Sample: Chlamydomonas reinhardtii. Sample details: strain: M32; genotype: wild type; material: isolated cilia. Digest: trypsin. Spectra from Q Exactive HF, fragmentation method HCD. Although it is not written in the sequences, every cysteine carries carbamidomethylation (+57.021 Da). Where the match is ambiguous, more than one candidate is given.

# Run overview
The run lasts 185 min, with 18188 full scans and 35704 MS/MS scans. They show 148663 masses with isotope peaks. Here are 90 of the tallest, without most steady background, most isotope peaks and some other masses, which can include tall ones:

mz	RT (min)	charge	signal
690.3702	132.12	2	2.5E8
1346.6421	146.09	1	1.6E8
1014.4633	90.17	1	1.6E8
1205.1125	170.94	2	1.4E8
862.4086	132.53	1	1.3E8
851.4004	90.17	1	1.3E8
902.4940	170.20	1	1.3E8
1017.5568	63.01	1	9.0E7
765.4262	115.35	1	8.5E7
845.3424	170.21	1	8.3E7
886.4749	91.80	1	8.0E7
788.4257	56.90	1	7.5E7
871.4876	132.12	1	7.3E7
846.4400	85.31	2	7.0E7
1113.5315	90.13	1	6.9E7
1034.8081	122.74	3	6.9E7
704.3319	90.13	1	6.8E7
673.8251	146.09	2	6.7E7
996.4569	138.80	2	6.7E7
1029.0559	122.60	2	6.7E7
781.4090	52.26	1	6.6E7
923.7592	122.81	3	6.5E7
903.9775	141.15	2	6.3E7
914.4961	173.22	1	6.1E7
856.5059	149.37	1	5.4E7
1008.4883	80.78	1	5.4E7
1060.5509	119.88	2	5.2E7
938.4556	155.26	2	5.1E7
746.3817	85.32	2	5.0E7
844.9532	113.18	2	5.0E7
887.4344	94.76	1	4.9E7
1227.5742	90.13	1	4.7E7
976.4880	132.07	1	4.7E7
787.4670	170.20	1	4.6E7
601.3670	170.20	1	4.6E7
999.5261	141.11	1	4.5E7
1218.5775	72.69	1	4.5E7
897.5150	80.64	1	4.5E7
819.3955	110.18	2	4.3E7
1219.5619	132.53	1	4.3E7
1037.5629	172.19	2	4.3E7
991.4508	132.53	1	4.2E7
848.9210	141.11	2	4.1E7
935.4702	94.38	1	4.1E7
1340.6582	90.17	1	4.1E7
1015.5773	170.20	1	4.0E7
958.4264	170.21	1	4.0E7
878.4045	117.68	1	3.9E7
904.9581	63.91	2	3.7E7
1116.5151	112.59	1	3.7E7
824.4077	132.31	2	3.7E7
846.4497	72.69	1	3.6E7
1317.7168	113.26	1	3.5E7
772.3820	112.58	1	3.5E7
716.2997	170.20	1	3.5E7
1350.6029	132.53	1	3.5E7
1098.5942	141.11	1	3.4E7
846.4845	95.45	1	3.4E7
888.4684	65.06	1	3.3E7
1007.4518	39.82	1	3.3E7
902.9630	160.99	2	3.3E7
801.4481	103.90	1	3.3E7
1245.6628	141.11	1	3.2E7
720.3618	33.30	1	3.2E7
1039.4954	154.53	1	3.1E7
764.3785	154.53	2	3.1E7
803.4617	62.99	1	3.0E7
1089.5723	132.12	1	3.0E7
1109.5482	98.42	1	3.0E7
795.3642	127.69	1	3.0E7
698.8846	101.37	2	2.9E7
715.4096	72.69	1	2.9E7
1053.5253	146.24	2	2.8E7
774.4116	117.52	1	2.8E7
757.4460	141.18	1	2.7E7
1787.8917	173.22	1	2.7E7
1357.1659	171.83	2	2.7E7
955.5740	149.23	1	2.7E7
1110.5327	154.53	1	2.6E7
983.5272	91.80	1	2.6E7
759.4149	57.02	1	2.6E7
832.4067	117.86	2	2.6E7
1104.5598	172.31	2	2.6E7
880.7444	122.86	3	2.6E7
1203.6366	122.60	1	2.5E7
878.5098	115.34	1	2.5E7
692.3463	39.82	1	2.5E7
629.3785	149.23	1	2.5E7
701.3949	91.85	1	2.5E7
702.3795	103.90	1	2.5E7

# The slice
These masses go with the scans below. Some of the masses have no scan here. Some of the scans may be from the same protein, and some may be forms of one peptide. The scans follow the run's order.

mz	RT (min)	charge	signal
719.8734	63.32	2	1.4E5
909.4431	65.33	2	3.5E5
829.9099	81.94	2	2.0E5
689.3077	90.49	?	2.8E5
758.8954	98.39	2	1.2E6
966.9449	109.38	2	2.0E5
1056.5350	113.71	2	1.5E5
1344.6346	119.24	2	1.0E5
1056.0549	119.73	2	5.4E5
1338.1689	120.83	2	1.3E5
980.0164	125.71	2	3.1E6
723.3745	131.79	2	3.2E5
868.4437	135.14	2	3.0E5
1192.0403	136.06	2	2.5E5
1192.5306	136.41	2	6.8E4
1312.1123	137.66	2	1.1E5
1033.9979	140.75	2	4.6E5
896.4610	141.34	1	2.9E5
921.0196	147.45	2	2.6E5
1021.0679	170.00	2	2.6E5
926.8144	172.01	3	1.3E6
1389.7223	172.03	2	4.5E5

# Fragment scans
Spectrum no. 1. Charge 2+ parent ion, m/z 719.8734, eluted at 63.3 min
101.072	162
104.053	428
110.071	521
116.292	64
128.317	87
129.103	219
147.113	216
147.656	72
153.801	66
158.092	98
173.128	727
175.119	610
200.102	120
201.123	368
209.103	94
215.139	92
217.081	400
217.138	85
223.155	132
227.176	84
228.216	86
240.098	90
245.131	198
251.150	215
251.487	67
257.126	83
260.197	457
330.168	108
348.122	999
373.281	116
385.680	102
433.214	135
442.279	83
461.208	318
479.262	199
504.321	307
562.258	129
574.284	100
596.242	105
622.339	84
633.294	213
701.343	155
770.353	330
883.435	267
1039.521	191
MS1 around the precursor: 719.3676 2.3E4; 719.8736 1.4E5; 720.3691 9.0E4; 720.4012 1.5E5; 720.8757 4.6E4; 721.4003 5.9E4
Matches:
* SIAQGVLHASQGDR [very high]
Peak identities:
m/z 173.128: a2
m/z 175.119: y1
m/z 110.071: Imm-H
m/z 201.123: b2
m/z 770.353: y7
m/z 883.435: y8
m/z 633.294: y6
m/z 1039.521: y10
m/z 101.072: Imm-Q
m/z 433.214: y8-H2O^2
m/z 562.258: y5
m/z 385.680: y7^2
m/z 158.092: y1-NH3
m/z 257.126: int. AQG

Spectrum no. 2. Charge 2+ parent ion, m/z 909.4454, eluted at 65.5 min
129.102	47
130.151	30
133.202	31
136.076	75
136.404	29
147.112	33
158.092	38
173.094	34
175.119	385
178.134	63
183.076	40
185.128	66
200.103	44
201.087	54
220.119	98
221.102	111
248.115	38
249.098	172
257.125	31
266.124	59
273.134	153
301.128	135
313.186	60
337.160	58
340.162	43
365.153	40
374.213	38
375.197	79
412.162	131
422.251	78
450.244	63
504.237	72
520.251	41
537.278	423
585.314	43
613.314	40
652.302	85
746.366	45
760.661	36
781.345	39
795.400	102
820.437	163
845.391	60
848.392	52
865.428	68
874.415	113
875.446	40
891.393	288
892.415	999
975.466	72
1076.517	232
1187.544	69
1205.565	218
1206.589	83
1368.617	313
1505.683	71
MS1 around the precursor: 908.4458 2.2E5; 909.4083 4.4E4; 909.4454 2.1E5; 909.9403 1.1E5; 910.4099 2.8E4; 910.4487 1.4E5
Matches:
* IAQHYETTGALEEAER [very high]
Peak identities:
m/z 175.119: y1
m/z 1368.617: y12
m/z 1076.517: y10
m/z 1205.565: y11
m/z 874.415: y8
m/z 375.197: y3
m/z 422.251: a4
m/z 136.076: Imm-Y
m/z 975.466: y9
m/z 504.237: y4
m/z 1505.683: y13
m/z 1187.544: y11-H2O
m/z 185.128: b2
m/z 450.244: b4
m/z 313.186: b3
m/z 337.160: int. AQH
m/z 746.366: y6
m/z 585.314: a5
m/z 613.314: b5
m/z 158.092: y1-NH3

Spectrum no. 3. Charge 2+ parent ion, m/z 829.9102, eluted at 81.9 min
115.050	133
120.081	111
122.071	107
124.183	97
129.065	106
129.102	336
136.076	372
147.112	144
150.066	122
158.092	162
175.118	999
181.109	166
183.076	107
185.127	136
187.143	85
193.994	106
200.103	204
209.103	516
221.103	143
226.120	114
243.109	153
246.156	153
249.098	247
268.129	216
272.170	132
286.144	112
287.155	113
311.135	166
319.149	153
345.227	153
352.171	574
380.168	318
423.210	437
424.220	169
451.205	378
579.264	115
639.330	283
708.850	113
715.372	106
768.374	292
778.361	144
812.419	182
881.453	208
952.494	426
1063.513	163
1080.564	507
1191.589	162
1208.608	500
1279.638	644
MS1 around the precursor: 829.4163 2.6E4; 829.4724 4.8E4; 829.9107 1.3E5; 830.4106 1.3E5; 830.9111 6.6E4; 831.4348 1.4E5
Matches:
* GGQHAQQAIEMYVAR [very high]
Peak identities:
m/z 175.118: y1
m/z 1279.638: y11
m/z 352.171: a4
m/z 209.103: int. HA
m/z 1208.608: y10
m/z 423.210: a5
m/z 952.494: y8
m/z 451.205: b5
m/z 136.076: Imm-Y
m/z 380.168: b4
m/z 768.374: y6
m/z 639.330: y5
m/z 881.453: y7
m/z 200.103: int. AQ
m/z 181.109: int. HA-CO
m/z 1191.589: y10-NH3
m/z 158.092: y1-NH3
m/z 243.109: b3
m/z 246.156: y2
m/z 345.227: y3
m/z 778.361: b8
m/z 185.127: int. AI
m/z 115.050: b2
m/z 579.264: b6
m/z 708.850: y12^2

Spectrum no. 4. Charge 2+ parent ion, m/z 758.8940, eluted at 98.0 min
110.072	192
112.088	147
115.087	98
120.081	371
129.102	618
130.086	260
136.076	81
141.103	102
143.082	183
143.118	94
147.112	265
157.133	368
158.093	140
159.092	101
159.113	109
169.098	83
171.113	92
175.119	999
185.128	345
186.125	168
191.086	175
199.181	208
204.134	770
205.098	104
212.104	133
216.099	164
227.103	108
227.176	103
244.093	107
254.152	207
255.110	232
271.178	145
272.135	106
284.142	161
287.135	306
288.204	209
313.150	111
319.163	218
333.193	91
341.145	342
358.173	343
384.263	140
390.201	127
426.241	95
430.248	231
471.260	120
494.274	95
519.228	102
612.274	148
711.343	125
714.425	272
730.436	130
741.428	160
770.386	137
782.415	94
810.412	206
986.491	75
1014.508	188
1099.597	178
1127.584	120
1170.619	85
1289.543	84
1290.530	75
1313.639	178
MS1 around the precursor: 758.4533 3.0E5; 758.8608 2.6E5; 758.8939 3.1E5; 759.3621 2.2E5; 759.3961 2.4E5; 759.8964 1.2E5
Matches:
* DRPNEVVFGLADGK [very high]
Peak identities:
m/z 204.134: y2
m/z 129.102: y1-H2O
m/z 120.081: Imm-F
m/z 341.145: int. PNE
m/z 147.112: y1
m/z 130.086: y1-NH3
m/z 255.110: b2-NH3
m/z 319.163: y3
m/z 810.412: b7
m/z 1014.508: b9
m/z 1313.639: b12
m/z 1099.597: a10
m/z 186.125: y2-H2O
m/z 612.274: b5
m/z 112.088: Imm-R-NH3
m/z 390.201: y4
m/z 711.343: b6
m/z 1127.584: b10
m/z 244.093: int. ADG
m/z 272.135: b2
m/z 782.415: a7

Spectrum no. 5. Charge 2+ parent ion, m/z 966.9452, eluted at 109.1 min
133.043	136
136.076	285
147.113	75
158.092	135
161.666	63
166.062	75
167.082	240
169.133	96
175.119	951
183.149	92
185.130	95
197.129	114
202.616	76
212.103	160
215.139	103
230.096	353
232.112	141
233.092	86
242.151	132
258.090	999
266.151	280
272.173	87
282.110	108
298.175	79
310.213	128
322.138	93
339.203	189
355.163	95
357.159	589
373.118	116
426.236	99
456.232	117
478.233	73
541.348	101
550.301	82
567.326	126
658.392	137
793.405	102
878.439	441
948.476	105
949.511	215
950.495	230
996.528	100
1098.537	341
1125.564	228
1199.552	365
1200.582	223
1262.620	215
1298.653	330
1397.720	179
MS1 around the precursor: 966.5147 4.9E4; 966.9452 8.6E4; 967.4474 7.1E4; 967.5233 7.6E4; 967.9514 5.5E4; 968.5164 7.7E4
Matches:
* YDPCVVTGYPIQSYDR [high]
Peak identities:
m/z 175.119: y1
m/z 357.159: int. PCV
m/z 878.439: y7
m/z 1199.552: y10
m/z 1098.537: y9
m/z 1298.653: y11
m/z 136.076: Imm-Y
m/z 339.203: int. PIQ
m/z 1397.720: y12
m/z 133.043: Imm-C(cam)
m/z 158.092: y1-NH3
m/z 456.232: int. PCVV
m/z 373.118: int. DPC
m/z 426.236: int. PIQS

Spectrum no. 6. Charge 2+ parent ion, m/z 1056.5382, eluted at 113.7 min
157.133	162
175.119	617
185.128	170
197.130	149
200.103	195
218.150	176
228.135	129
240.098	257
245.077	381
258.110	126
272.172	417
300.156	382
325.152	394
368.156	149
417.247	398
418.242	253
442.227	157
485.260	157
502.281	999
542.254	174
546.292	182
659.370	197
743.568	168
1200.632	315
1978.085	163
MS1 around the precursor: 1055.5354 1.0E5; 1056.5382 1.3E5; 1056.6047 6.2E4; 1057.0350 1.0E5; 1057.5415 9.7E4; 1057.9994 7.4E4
Matches:
* ALDEQGQAVEAQAAALEAQAK [high]
Peak identities:
m/z 417.247: y4
m/z 300.156: b3
m/z 1200.632: y12
m/z 659.370: y6
m/z 546.292: y5
m/z 218.150: y2
m/z 185.128: b2
m/z 157.133: a2

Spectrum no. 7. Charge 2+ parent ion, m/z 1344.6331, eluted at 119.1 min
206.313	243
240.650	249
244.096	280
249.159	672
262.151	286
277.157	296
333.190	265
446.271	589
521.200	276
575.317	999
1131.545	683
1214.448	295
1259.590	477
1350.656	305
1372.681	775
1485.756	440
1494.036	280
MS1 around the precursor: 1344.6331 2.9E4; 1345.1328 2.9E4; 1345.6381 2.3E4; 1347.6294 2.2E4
Matches:
* YIEDQYNNYLLQNQQADELASR [high]
Peak identities:
m/z 575.317: y5
m/z 1372.681: y12
m/z 1131.545: y10
m/z 249.159: a2
m/z 446.271: y4
m/z 1259.590: y11
m/z 1485.756: y13
m/z 277.157: b2
m/z 262.151: y2
m/z 521.200: int. DQYN
m/z 333.190: y3

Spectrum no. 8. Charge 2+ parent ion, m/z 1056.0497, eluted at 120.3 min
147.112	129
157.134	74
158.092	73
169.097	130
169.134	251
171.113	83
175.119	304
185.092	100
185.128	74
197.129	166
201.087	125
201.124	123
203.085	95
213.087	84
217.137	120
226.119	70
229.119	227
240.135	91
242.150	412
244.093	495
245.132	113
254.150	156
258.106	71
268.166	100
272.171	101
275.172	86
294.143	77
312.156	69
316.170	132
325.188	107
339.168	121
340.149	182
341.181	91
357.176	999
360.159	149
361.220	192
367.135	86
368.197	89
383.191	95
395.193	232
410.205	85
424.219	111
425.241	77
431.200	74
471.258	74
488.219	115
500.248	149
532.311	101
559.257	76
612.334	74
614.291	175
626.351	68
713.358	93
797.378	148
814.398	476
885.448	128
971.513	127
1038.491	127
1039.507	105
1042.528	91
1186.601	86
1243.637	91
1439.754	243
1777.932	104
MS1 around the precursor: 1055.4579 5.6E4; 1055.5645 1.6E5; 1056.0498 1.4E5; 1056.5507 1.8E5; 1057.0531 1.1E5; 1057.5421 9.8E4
Matches:
* IQDLMAPVGSTLATVNHDTK [very high]
Peak identities:
m/z 357.176: b3
m/z 814.398: y7
m/z 242.150: b2
m/z 1439.754: y14
m/z 340.149: b3-NH3
m/z 614.291: y5
m/z 254.150: int. PVG
m/z 500.248: y4
m/z 360.159: int. DLM
m/z 797.378: y7-NH3
m/z 316.170: int. LMA
m/z 147.112: y1
m/z 885.448: y8
m/z 339.168: b3-H2O
m/z 488.219: int. QDLM
m/z 325.188: int. APVG
m/z 268.166: int. APV
m/z 713.358: y6
m/z 341.181: int. PVGS
m/z 1243.637: y12
m/z 367.135: int. NHD
m/z 1186.601: y11

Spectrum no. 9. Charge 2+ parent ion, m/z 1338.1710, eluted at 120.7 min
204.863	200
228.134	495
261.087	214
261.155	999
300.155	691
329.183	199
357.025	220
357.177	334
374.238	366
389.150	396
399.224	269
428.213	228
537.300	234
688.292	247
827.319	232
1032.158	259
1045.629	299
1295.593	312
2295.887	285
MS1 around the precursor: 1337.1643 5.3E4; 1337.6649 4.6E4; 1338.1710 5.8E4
Matches:
* VAEVQMELLSGQGAGGGSGGASADAVINK isolated at M+2 [low]
Peak identities:
m/z 261.155: y2
m/z 300.155: b3
m/z 389.150: int. QME
m/z 374.238: y3
m/z 357.177: int. EVQ
m/z 399.224: b4
m/z 428.213: int. AEVQ

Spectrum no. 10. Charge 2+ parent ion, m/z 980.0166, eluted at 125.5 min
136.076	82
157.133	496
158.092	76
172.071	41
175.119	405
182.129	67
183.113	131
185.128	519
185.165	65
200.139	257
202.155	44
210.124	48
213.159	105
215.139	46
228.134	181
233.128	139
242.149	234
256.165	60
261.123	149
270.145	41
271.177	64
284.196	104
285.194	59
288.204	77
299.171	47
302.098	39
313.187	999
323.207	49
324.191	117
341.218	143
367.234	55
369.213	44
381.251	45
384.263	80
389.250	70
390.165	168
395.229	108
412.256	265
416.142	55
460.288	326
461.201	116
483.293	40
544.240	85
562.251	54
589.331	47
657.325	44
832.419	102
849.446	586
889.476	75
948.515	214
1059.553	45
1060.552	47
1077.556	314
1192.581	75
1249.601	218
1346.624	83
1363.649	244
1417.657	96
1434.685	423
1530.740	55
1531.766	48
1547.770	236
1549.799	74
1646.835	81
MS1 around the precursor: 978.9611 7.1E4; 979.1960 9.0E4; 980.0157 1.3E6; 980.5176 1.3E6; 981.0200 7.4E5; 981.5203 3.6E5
Matches:
* ALQVLANGDEVPYEATLR [very high]
Peak identities:
m/z 313.187: b3
m/z 849.446: y7
m/z 185.128: b2
m/z 157.133: a2
m/z 1434.685: y13
m/z 175.119: y1
m/z 460.288: y4
m/z 1077.556: y9
m/z 412.256: b4
m/z 200.139: int. QV-CO
m/z 1363.649: y12
m/z 1547.770: y14
m/z 242.149: int. LQ
m/z 1249.601: y11
m/z 948.515: y8
m/z 228.134: int. QV
m/z 390.165: int. PYE
m/z 261.123: int. PY
m/z 341.218: int. LQV
m/z 233.128: int. PY-CO
m/z 461.201: int. PYEA
m/z 395.229: b4-NH3
m/z 213.159: int. VL
m/z 284.196: int. VLA
m/z 832.419: y7-NH3
m/z 1417.657: y13-NH3
m/z 1346.624: y12-NH3
m/z 136.076: Imm-Y
m/z 1646.835: y15
m/z 384.263: a4
m/z 288.204: y2
m/z 158.092: y1-NH3
m/z 1192.581: y10
m/z 389.250: y3
m/z 185.165: int. VL-CO
m/z 271.177: y2-NH3
m/z 285.194: a3
m/z 416.142: int. NGDE
m/z 1530.740: y14-NH3
m/z 562.251: int. PYEAT
m/z 1060.552: y9-H2O 13C
m/z 299.171: int. LAN
m/z 589.331: y5
m/z 215.139: int. TL
m/z 1059.553: y9-H2O
m/z 172.071: int. NG
m/z 302.098: int. GDE

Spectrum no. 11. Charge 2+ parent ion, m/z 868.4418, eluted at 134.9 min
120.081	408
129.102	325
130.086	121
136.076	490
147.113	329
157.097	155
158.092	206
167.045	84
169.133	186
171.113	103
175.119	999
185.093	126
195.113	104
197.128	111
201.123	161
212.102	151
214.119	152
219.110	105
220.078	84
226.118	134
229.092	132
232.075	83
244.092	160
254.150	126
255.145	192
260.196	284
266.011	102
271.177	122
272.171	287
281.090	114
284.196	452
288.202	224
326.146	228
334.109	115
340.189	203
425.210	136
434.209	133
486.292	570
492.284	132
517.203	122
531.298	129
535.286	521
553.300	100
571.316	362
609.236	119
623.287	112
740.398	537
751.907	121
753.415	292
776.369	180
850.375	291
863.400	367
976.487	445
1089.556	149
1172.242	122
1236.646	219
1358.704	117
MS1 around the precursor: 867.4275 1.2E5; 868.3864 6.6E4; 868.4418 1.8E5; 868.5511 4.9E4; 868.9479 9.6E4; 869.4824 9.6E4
Matches:
* LSNGGAFLLSGGMGGELR [very high]
Peak identities:
m/z 175.119: y1
m/z 976.487: y10
m/z 120.081: Imm-F
m/z 863.400: y9
m/z 288.202: y2
m/z 1236.646: y12
m/z 158.092: y1-NH3
m/z 776.369: y8
m/z 201.123: b2
m/z 244.092: int. GGE
m/z 229.092: int. NGG
m/z 271.177: y2-NH3

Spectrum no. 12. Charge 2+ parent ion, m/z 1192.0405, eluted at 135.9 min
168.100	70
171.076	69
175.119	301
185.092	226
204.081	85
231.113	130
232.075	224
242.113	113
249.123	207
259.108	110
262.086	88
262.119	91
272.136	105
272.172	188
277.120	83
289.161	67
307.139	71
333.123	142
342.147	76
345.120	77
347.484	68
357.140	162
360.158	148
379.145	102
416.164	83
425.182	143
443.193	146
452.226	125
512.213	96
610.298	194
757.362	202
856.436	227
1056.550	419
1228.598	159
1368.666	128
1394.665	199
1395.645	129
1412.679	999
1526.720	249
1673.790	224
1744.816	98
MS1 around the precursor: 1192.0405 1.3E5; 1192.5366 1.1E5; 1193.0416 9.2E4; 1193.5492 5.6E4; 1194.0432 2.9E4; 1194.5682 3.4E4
Matches:
* EFTTCAFNPSGDTVVFGTYNR [very high]
Peak identities:
m/z 1412.679: y13
m/z 1056.550: y9
m/z 175.119: y1
m/z 1526.720: y14
m/z 856.436: y7
m/z 185.092: int. PS
m/z 232.075: int. CA
m/z 1673.790: y15
m/z 249.123: a2
m/z 757.362: y6
m/z 1394.665: y13-H2O
m/z 610.298: y5
m/z 357.140: int. PSGD
m/z 1228.598: y11
m/z 360.158: b3-H2O
m/z 333.123: int. TCA
m/z 1395.645: y13-NH3
m/z 452.226: y3
m/z 242.113: int. PSG
m/z 259.108: b2-H2O
m/z 272.136: y2-NH3
m/z 379.145: int. CAF
m/z 1744.816: y16
m/z 262.119: int. FN
m/z 262.086: int. TC
m/z 204.081: int. CA-CO
m/z 277.120: b2
m/z 289.161: y2

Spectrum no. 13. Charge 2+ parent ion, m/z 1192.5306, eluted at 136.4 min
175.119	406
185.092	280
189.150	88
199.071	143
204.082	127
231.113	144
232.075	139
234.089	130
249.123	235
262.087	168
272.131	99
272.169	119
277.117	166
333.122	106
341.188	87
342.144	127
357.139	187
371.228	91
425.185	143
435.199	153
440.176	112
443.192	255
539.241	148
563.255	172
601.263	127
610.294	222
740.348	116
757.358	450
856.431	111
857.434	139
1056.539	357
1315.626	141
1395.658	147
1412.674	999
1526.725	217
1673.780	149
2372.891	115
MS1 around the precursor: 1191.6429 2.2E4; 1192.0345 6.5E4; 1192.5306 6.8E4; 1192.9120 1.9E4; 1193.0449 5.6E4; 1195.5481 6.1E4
Matches:
* EFTTCAFNPSGDTVVFGTYNR isolated at M+1 [very high]
Peak identities:
m/z 1412.674: y13
m/z 757.358: y6
m/z 175.119: y1
m/z 1056.539: y9
m/z 185.092: int. PS
m/z 249.123: a2
m/z 610.294: y5
m/z 1526.725: y14
m/z 357.139: int. PSGD
m/z 262.087: int. TC
m/z 277.117: b2
m/z 435.199: y3-NH3
m/z 1673.780: y15
m/z 1395.658: y13-NH3
m/z 1315.626: y12
m/z 232.075: int. CA
m/z 857.434: y7 13C
m/z 234.089: int. TC-CO
m/z 856.431: y7
m/z 333.122: int. TCA
m/z 272.131: y2-NH3

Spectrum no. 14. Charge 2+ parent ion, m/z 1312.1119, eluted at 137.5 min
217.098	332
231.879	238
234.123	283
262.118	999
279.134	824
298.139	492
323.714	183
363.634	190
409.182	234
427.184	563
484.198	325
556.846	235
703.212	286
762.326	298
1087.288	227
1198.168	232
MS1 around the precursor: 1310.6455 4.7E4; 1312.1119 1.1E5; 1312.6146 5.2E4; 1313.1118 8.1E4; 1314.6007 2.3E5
Matches:
* FNFPAEEGGTPTSSQLVVHSCVPY [low]
Peak identities:
m/z 262.118: b2
m/z 279.134: y2
m/z 427.184: int. PAEE
m/z 298.139: int. PAE
m/z 484.198: int. VHSC
m/z 762.326: y6
m/z 234.123: a2
m/z 409.182: b3

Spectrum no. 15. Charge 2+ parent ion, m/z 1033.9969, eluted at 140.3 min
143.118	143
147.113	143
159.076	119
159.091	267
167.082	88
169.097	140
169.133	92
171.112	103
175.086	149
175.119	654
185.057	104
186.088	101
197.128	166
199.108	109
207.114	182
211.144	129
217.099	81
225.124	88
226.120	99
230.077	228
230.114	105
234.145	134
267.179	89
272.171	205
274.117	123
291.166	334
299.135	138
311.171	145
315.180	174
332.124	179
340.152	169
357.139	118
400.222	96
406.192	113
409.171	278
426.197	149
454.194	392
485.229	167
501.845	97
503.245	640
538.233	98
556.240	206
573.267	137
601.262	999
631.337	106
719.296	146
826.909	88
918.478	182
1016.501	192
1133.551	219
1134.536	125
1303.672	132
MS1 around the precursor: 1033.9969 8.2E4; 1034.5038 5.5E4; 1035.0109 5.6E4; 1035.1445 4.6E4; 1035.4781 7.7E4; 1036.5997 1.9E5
Matches:
* [-17.0265]-QIDNFYAVSAASWKPDGSK [very high]
Peak identities:
m/z 601.262: b5
m/z 503.245: y5
m/z 454.194: b4
m/z 291.166: y3
m/z 159.091: Imm-W
m/z 230.077: int. DN
m/z 1133.551: y11
m/z 207.114: b2-H2O
m/z 315.180: int. WK
m/z 340.152: b3
m/z 485.229: y5-H2O
m/z 197.128: a2
m/z 426.197: a4
m/z 147.113: y1
m/z 143.118: int. AV-CO
m/z 573.267: a5
m/z 234.145: y2
m/z 1303.672: y13
m/z 274.117: int. SW
m/z 159.076: int. SA
m/z 357.139: int. PDGS
m/z 406.192: y4
m/z 631.337: y6
m/z 230.114: int. SAA
m/z 171.112: int. AV
m/z 225.124: b2

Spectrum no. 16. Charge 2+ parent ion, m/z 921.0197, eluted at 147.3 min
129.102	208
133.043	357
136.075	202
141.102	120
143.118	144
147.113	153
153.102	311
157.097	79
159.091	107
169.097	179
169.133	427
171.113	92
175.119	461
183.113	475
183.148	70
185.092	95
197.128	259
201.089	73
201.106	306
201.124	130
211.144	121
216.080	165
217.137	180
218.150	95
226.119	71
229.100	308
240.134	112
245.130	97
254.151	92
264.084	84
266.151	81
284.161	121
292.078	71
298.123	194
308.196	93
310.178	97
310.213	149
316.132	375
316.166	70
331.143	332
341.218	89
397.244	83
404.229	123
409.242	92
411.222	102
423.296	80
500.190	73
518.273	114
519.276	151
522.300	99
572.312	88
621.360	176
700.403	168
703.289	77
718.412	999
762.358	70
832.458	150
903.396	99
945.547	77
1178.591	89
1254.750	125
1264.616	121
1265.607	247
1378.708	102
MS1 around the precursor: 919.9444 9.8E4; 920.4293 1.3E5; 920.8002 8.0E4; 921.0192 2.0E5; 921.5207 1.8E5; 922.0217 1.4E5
Matches:
* VTAPMSPVLLNPPLTYK [very high]
Peak identities:
m/z 718.412: y6
m/z 183.113: b2-H2O
m/z 316.132: int. PMS
m/z 129.102: y1-H2O
m/z 136.075: Imm-Y
m/z 298.123: int. PMS-H2O
m/z 621.360: y5
m/z 700.403: y6-H2O
m/z 147.113: y1
m/z 832.458: y7
m/z 310.213: int. PVL
m/z 201.124: b2
m/z 1254.750: y11
m/z 284.161: int. SPV
m/z 411.222: y3
m/z 310.178: y2
m/z 308.196: int. PPL
m/z 254.151: b3-H2O
m/z 409.242: int. PPLT
m/z 341.218: int. LLN
m/z 572.312: int. PPLTY
m/z 397.244: int. SPVL
m/z 266.151: int. SPV-H2O
m/z 423.296: int. PVLL
m/z 945.547: y8

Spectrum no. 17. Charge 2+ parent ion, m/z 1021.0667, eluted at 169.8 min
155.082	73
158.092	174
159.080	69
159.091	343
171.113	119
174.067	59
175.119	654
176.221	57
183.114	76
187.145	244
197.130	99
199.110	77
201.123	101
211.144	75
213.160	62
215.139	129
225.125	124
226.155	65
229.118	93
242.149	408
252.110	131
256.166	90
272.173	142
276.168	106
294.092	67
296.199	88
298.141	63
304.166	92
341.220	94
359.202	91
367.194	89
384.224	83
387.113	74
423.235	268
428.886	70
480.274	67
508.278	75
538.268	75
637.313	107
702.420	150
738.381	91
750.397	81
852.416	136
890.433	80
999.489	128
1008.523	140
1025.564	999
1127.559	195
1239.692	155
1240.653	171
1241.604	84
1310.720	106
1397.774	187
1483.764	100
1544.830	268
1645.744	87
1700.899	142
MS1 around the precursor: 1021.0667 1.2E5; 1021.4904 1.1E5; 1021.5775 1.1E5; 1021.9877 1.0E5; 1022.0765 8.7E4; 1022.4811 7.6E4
Matches:
* LQVGVFSATLPPEALEITR [very high]
Peak identities:
m/z 1025.564: y9
m/z 175.119: y1
m/z 242.149: b2
m/z 1544.830: y14
m/z 187.145: int. TL-CO
m/z 1397.774: y13
m/z 158.092: y1-NH3
m/z 1239.692: y11
m/z 702.420: y6
m/z 1700.899: y16
m/z 1008.523: y9-NH3
m/z 215.139: int. TL
m/z 225.125: b2-NH3
m/z 276.168: y2
m/z 1310.720: y12
m/z 197.130: int. TL-H2O
m/z 341.220: b3
m/z 304.166: int. GVF
m/z 256.166: int. VGV
m/z 384.224: int. QVGV
m/z 508.278: int. PPEAL
m/z 211.144: int. LP
m/z 480.274: b5-NH3
m/z 298.141: int. PEA

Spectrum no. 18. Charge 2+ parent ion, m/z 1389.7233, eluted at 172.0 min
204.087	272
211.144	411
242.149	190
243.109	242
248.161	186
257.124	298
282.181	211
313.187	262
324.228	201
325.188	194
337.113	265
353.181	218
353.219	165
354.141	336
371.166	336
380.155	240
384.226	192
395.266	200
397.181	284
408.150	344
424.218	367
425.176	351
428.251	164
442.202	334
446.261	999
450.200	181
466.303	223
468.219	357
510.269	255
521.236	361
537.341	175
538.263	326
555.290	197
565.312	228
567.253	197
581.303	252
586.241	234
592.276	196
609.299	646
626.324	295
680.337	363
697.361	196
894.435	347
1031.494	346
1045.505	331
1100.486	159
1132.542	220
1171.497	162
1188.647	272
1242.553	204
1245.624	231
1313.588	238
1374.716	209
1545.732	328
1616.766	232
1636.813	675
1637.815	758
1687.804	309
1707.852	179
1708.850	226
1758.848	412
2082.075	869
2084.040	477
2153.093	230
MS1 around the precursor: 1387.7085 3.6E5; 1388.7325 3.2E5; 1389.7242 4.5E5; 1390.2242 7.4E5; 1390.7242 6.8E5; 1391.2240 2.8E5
Matches:
* ANQGALAAPLIAAAGQDLTHWFDPTTK [high]
Peak identities:
m/z 446.261: y4
m/z 2082.075: y19
m/z 609.299: b7-NH3
m/z 1758.848: y16
m/z 211.144: int. PL
m/z 680.337: b8-NH3
m/z 425.176: b5-NH3
m/z 894.435: y7
m/z 1031.494: y8
m/z 354.141: b4-NH3
m/z 371.166: b4
m/z 442.202: b5
m/z 1545.732: y13
m/z 538.263: b6-NH3
m/z 1687.804: y15
m/z 257.124: int. QGA
m/z 626.324: b7
m/z 313.187: int. GALA
m/z 243.109: int. NQ
m/z 586.241: int. HWFD
m/z 1616.766: y14
m/z 1245.624: y10
m/z 2153.093: y20
m/z 466.303: int. PLIAA
m/z 1132.542: y9
m/z 282.181: int. APL
m/z 324.228: int. PLI
m/z 395.266: int. APLI
m/z 555.290: b6
m/z 697.361: b8
m/z 242.149: int. GAL
m/z 248.161: y2
m/z 537.341: int. PLIAAA
m/z 353.219: int. LAAP
m/z 428.251: y4-H2O

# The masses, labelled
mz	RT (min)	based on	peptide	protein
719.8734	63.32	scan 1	SIAQGVLHASQGDR	IFT172
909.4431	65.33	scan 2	IAQHYETTGALEEAER	IFT172
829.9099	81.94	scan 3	GGQHAQQAIEMYVAR	IFT172
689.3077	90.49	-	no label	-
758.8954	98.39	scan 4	DRPNEVVFGLADGK	IFT172
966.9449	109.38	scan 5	YDPCVVTGYPIQSYDR	IFT172
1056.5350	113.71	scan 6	ALDEQGQAVEAQAAALEAQAK	Uncharacterized protein (A0A2K3CNK3)
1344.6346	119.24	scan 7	YIEDQYNNYLLQNQQADELASR	IFT172
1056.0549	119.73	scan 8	IQDLMAPVGSTLATVNHDTK	IFT172
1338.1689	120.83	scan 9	VAEVQMELLSGQGAGGGSGGASADAVINK isolated at M+2 (uncertain)	IFT172, if the peptide is right
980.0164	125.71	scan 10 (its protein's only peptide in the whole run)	ALQVLANGDEVPYEATLR	Uncharacterized protein (A0A2K3DTN6) (rests on one peptide)
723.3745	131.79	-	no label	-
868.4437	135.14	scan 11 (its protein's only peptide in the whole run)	LSNGGAFLLSGGMGGELR	Uncharacterized protein (A0A2K3CQT7) (rests on one peptide)
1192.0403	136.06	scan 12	EFTTCAFNPSGDTVVFGTYNR	IFT172
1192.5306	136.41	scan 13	EFTTCAFNPSGDTVVFGTYNR isolated at M+1	IFT172
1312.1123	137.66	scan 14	FNFPAEEGGTPTSSQLVVHSCVPY (uncertain)	IFT172, if the peptide is right
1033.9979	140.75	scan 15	[-17.0265]-QIDNFYAVSAASWKPDGSK	IFT172
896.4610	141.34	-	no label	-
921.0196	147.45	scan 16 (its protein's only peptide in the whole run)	VTAPMSPVLLNPPLTYK	CHRD domain-containing protein (A0A2K3D4Y5) (rests on one peptide)
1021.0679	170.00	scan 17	LQVGVFSATLPPEALEITR	RNA helicase (A0A2K3DQS2)
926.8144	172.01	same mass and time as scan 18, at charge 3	ANQGALAAPLIAAAGQDLTHWFDPTTK	Cytochrome b5 domain-containing protein 1 (A0A2K3DCN8)
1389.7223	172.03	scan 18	ANQGALAAPLIAAAGQDLTHWFDPTTK	Cytochrome b5 domain-containing protein 1 (A0A2K3DCN8)

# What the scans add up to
- Scans 1, 2, 3, 4, 5, 7, 8, 12, 13 and 15: 9 peptides of Intraflagellar transport protein 172 (IFT172, Q5DM57). These scans cover residues 124-137, 247-267, 287-305, 472-491, 922-937, 1400-1436, 1495-1508 and 1702-1717 of its 1755 residues. Scans 9 and 14 may belong here too.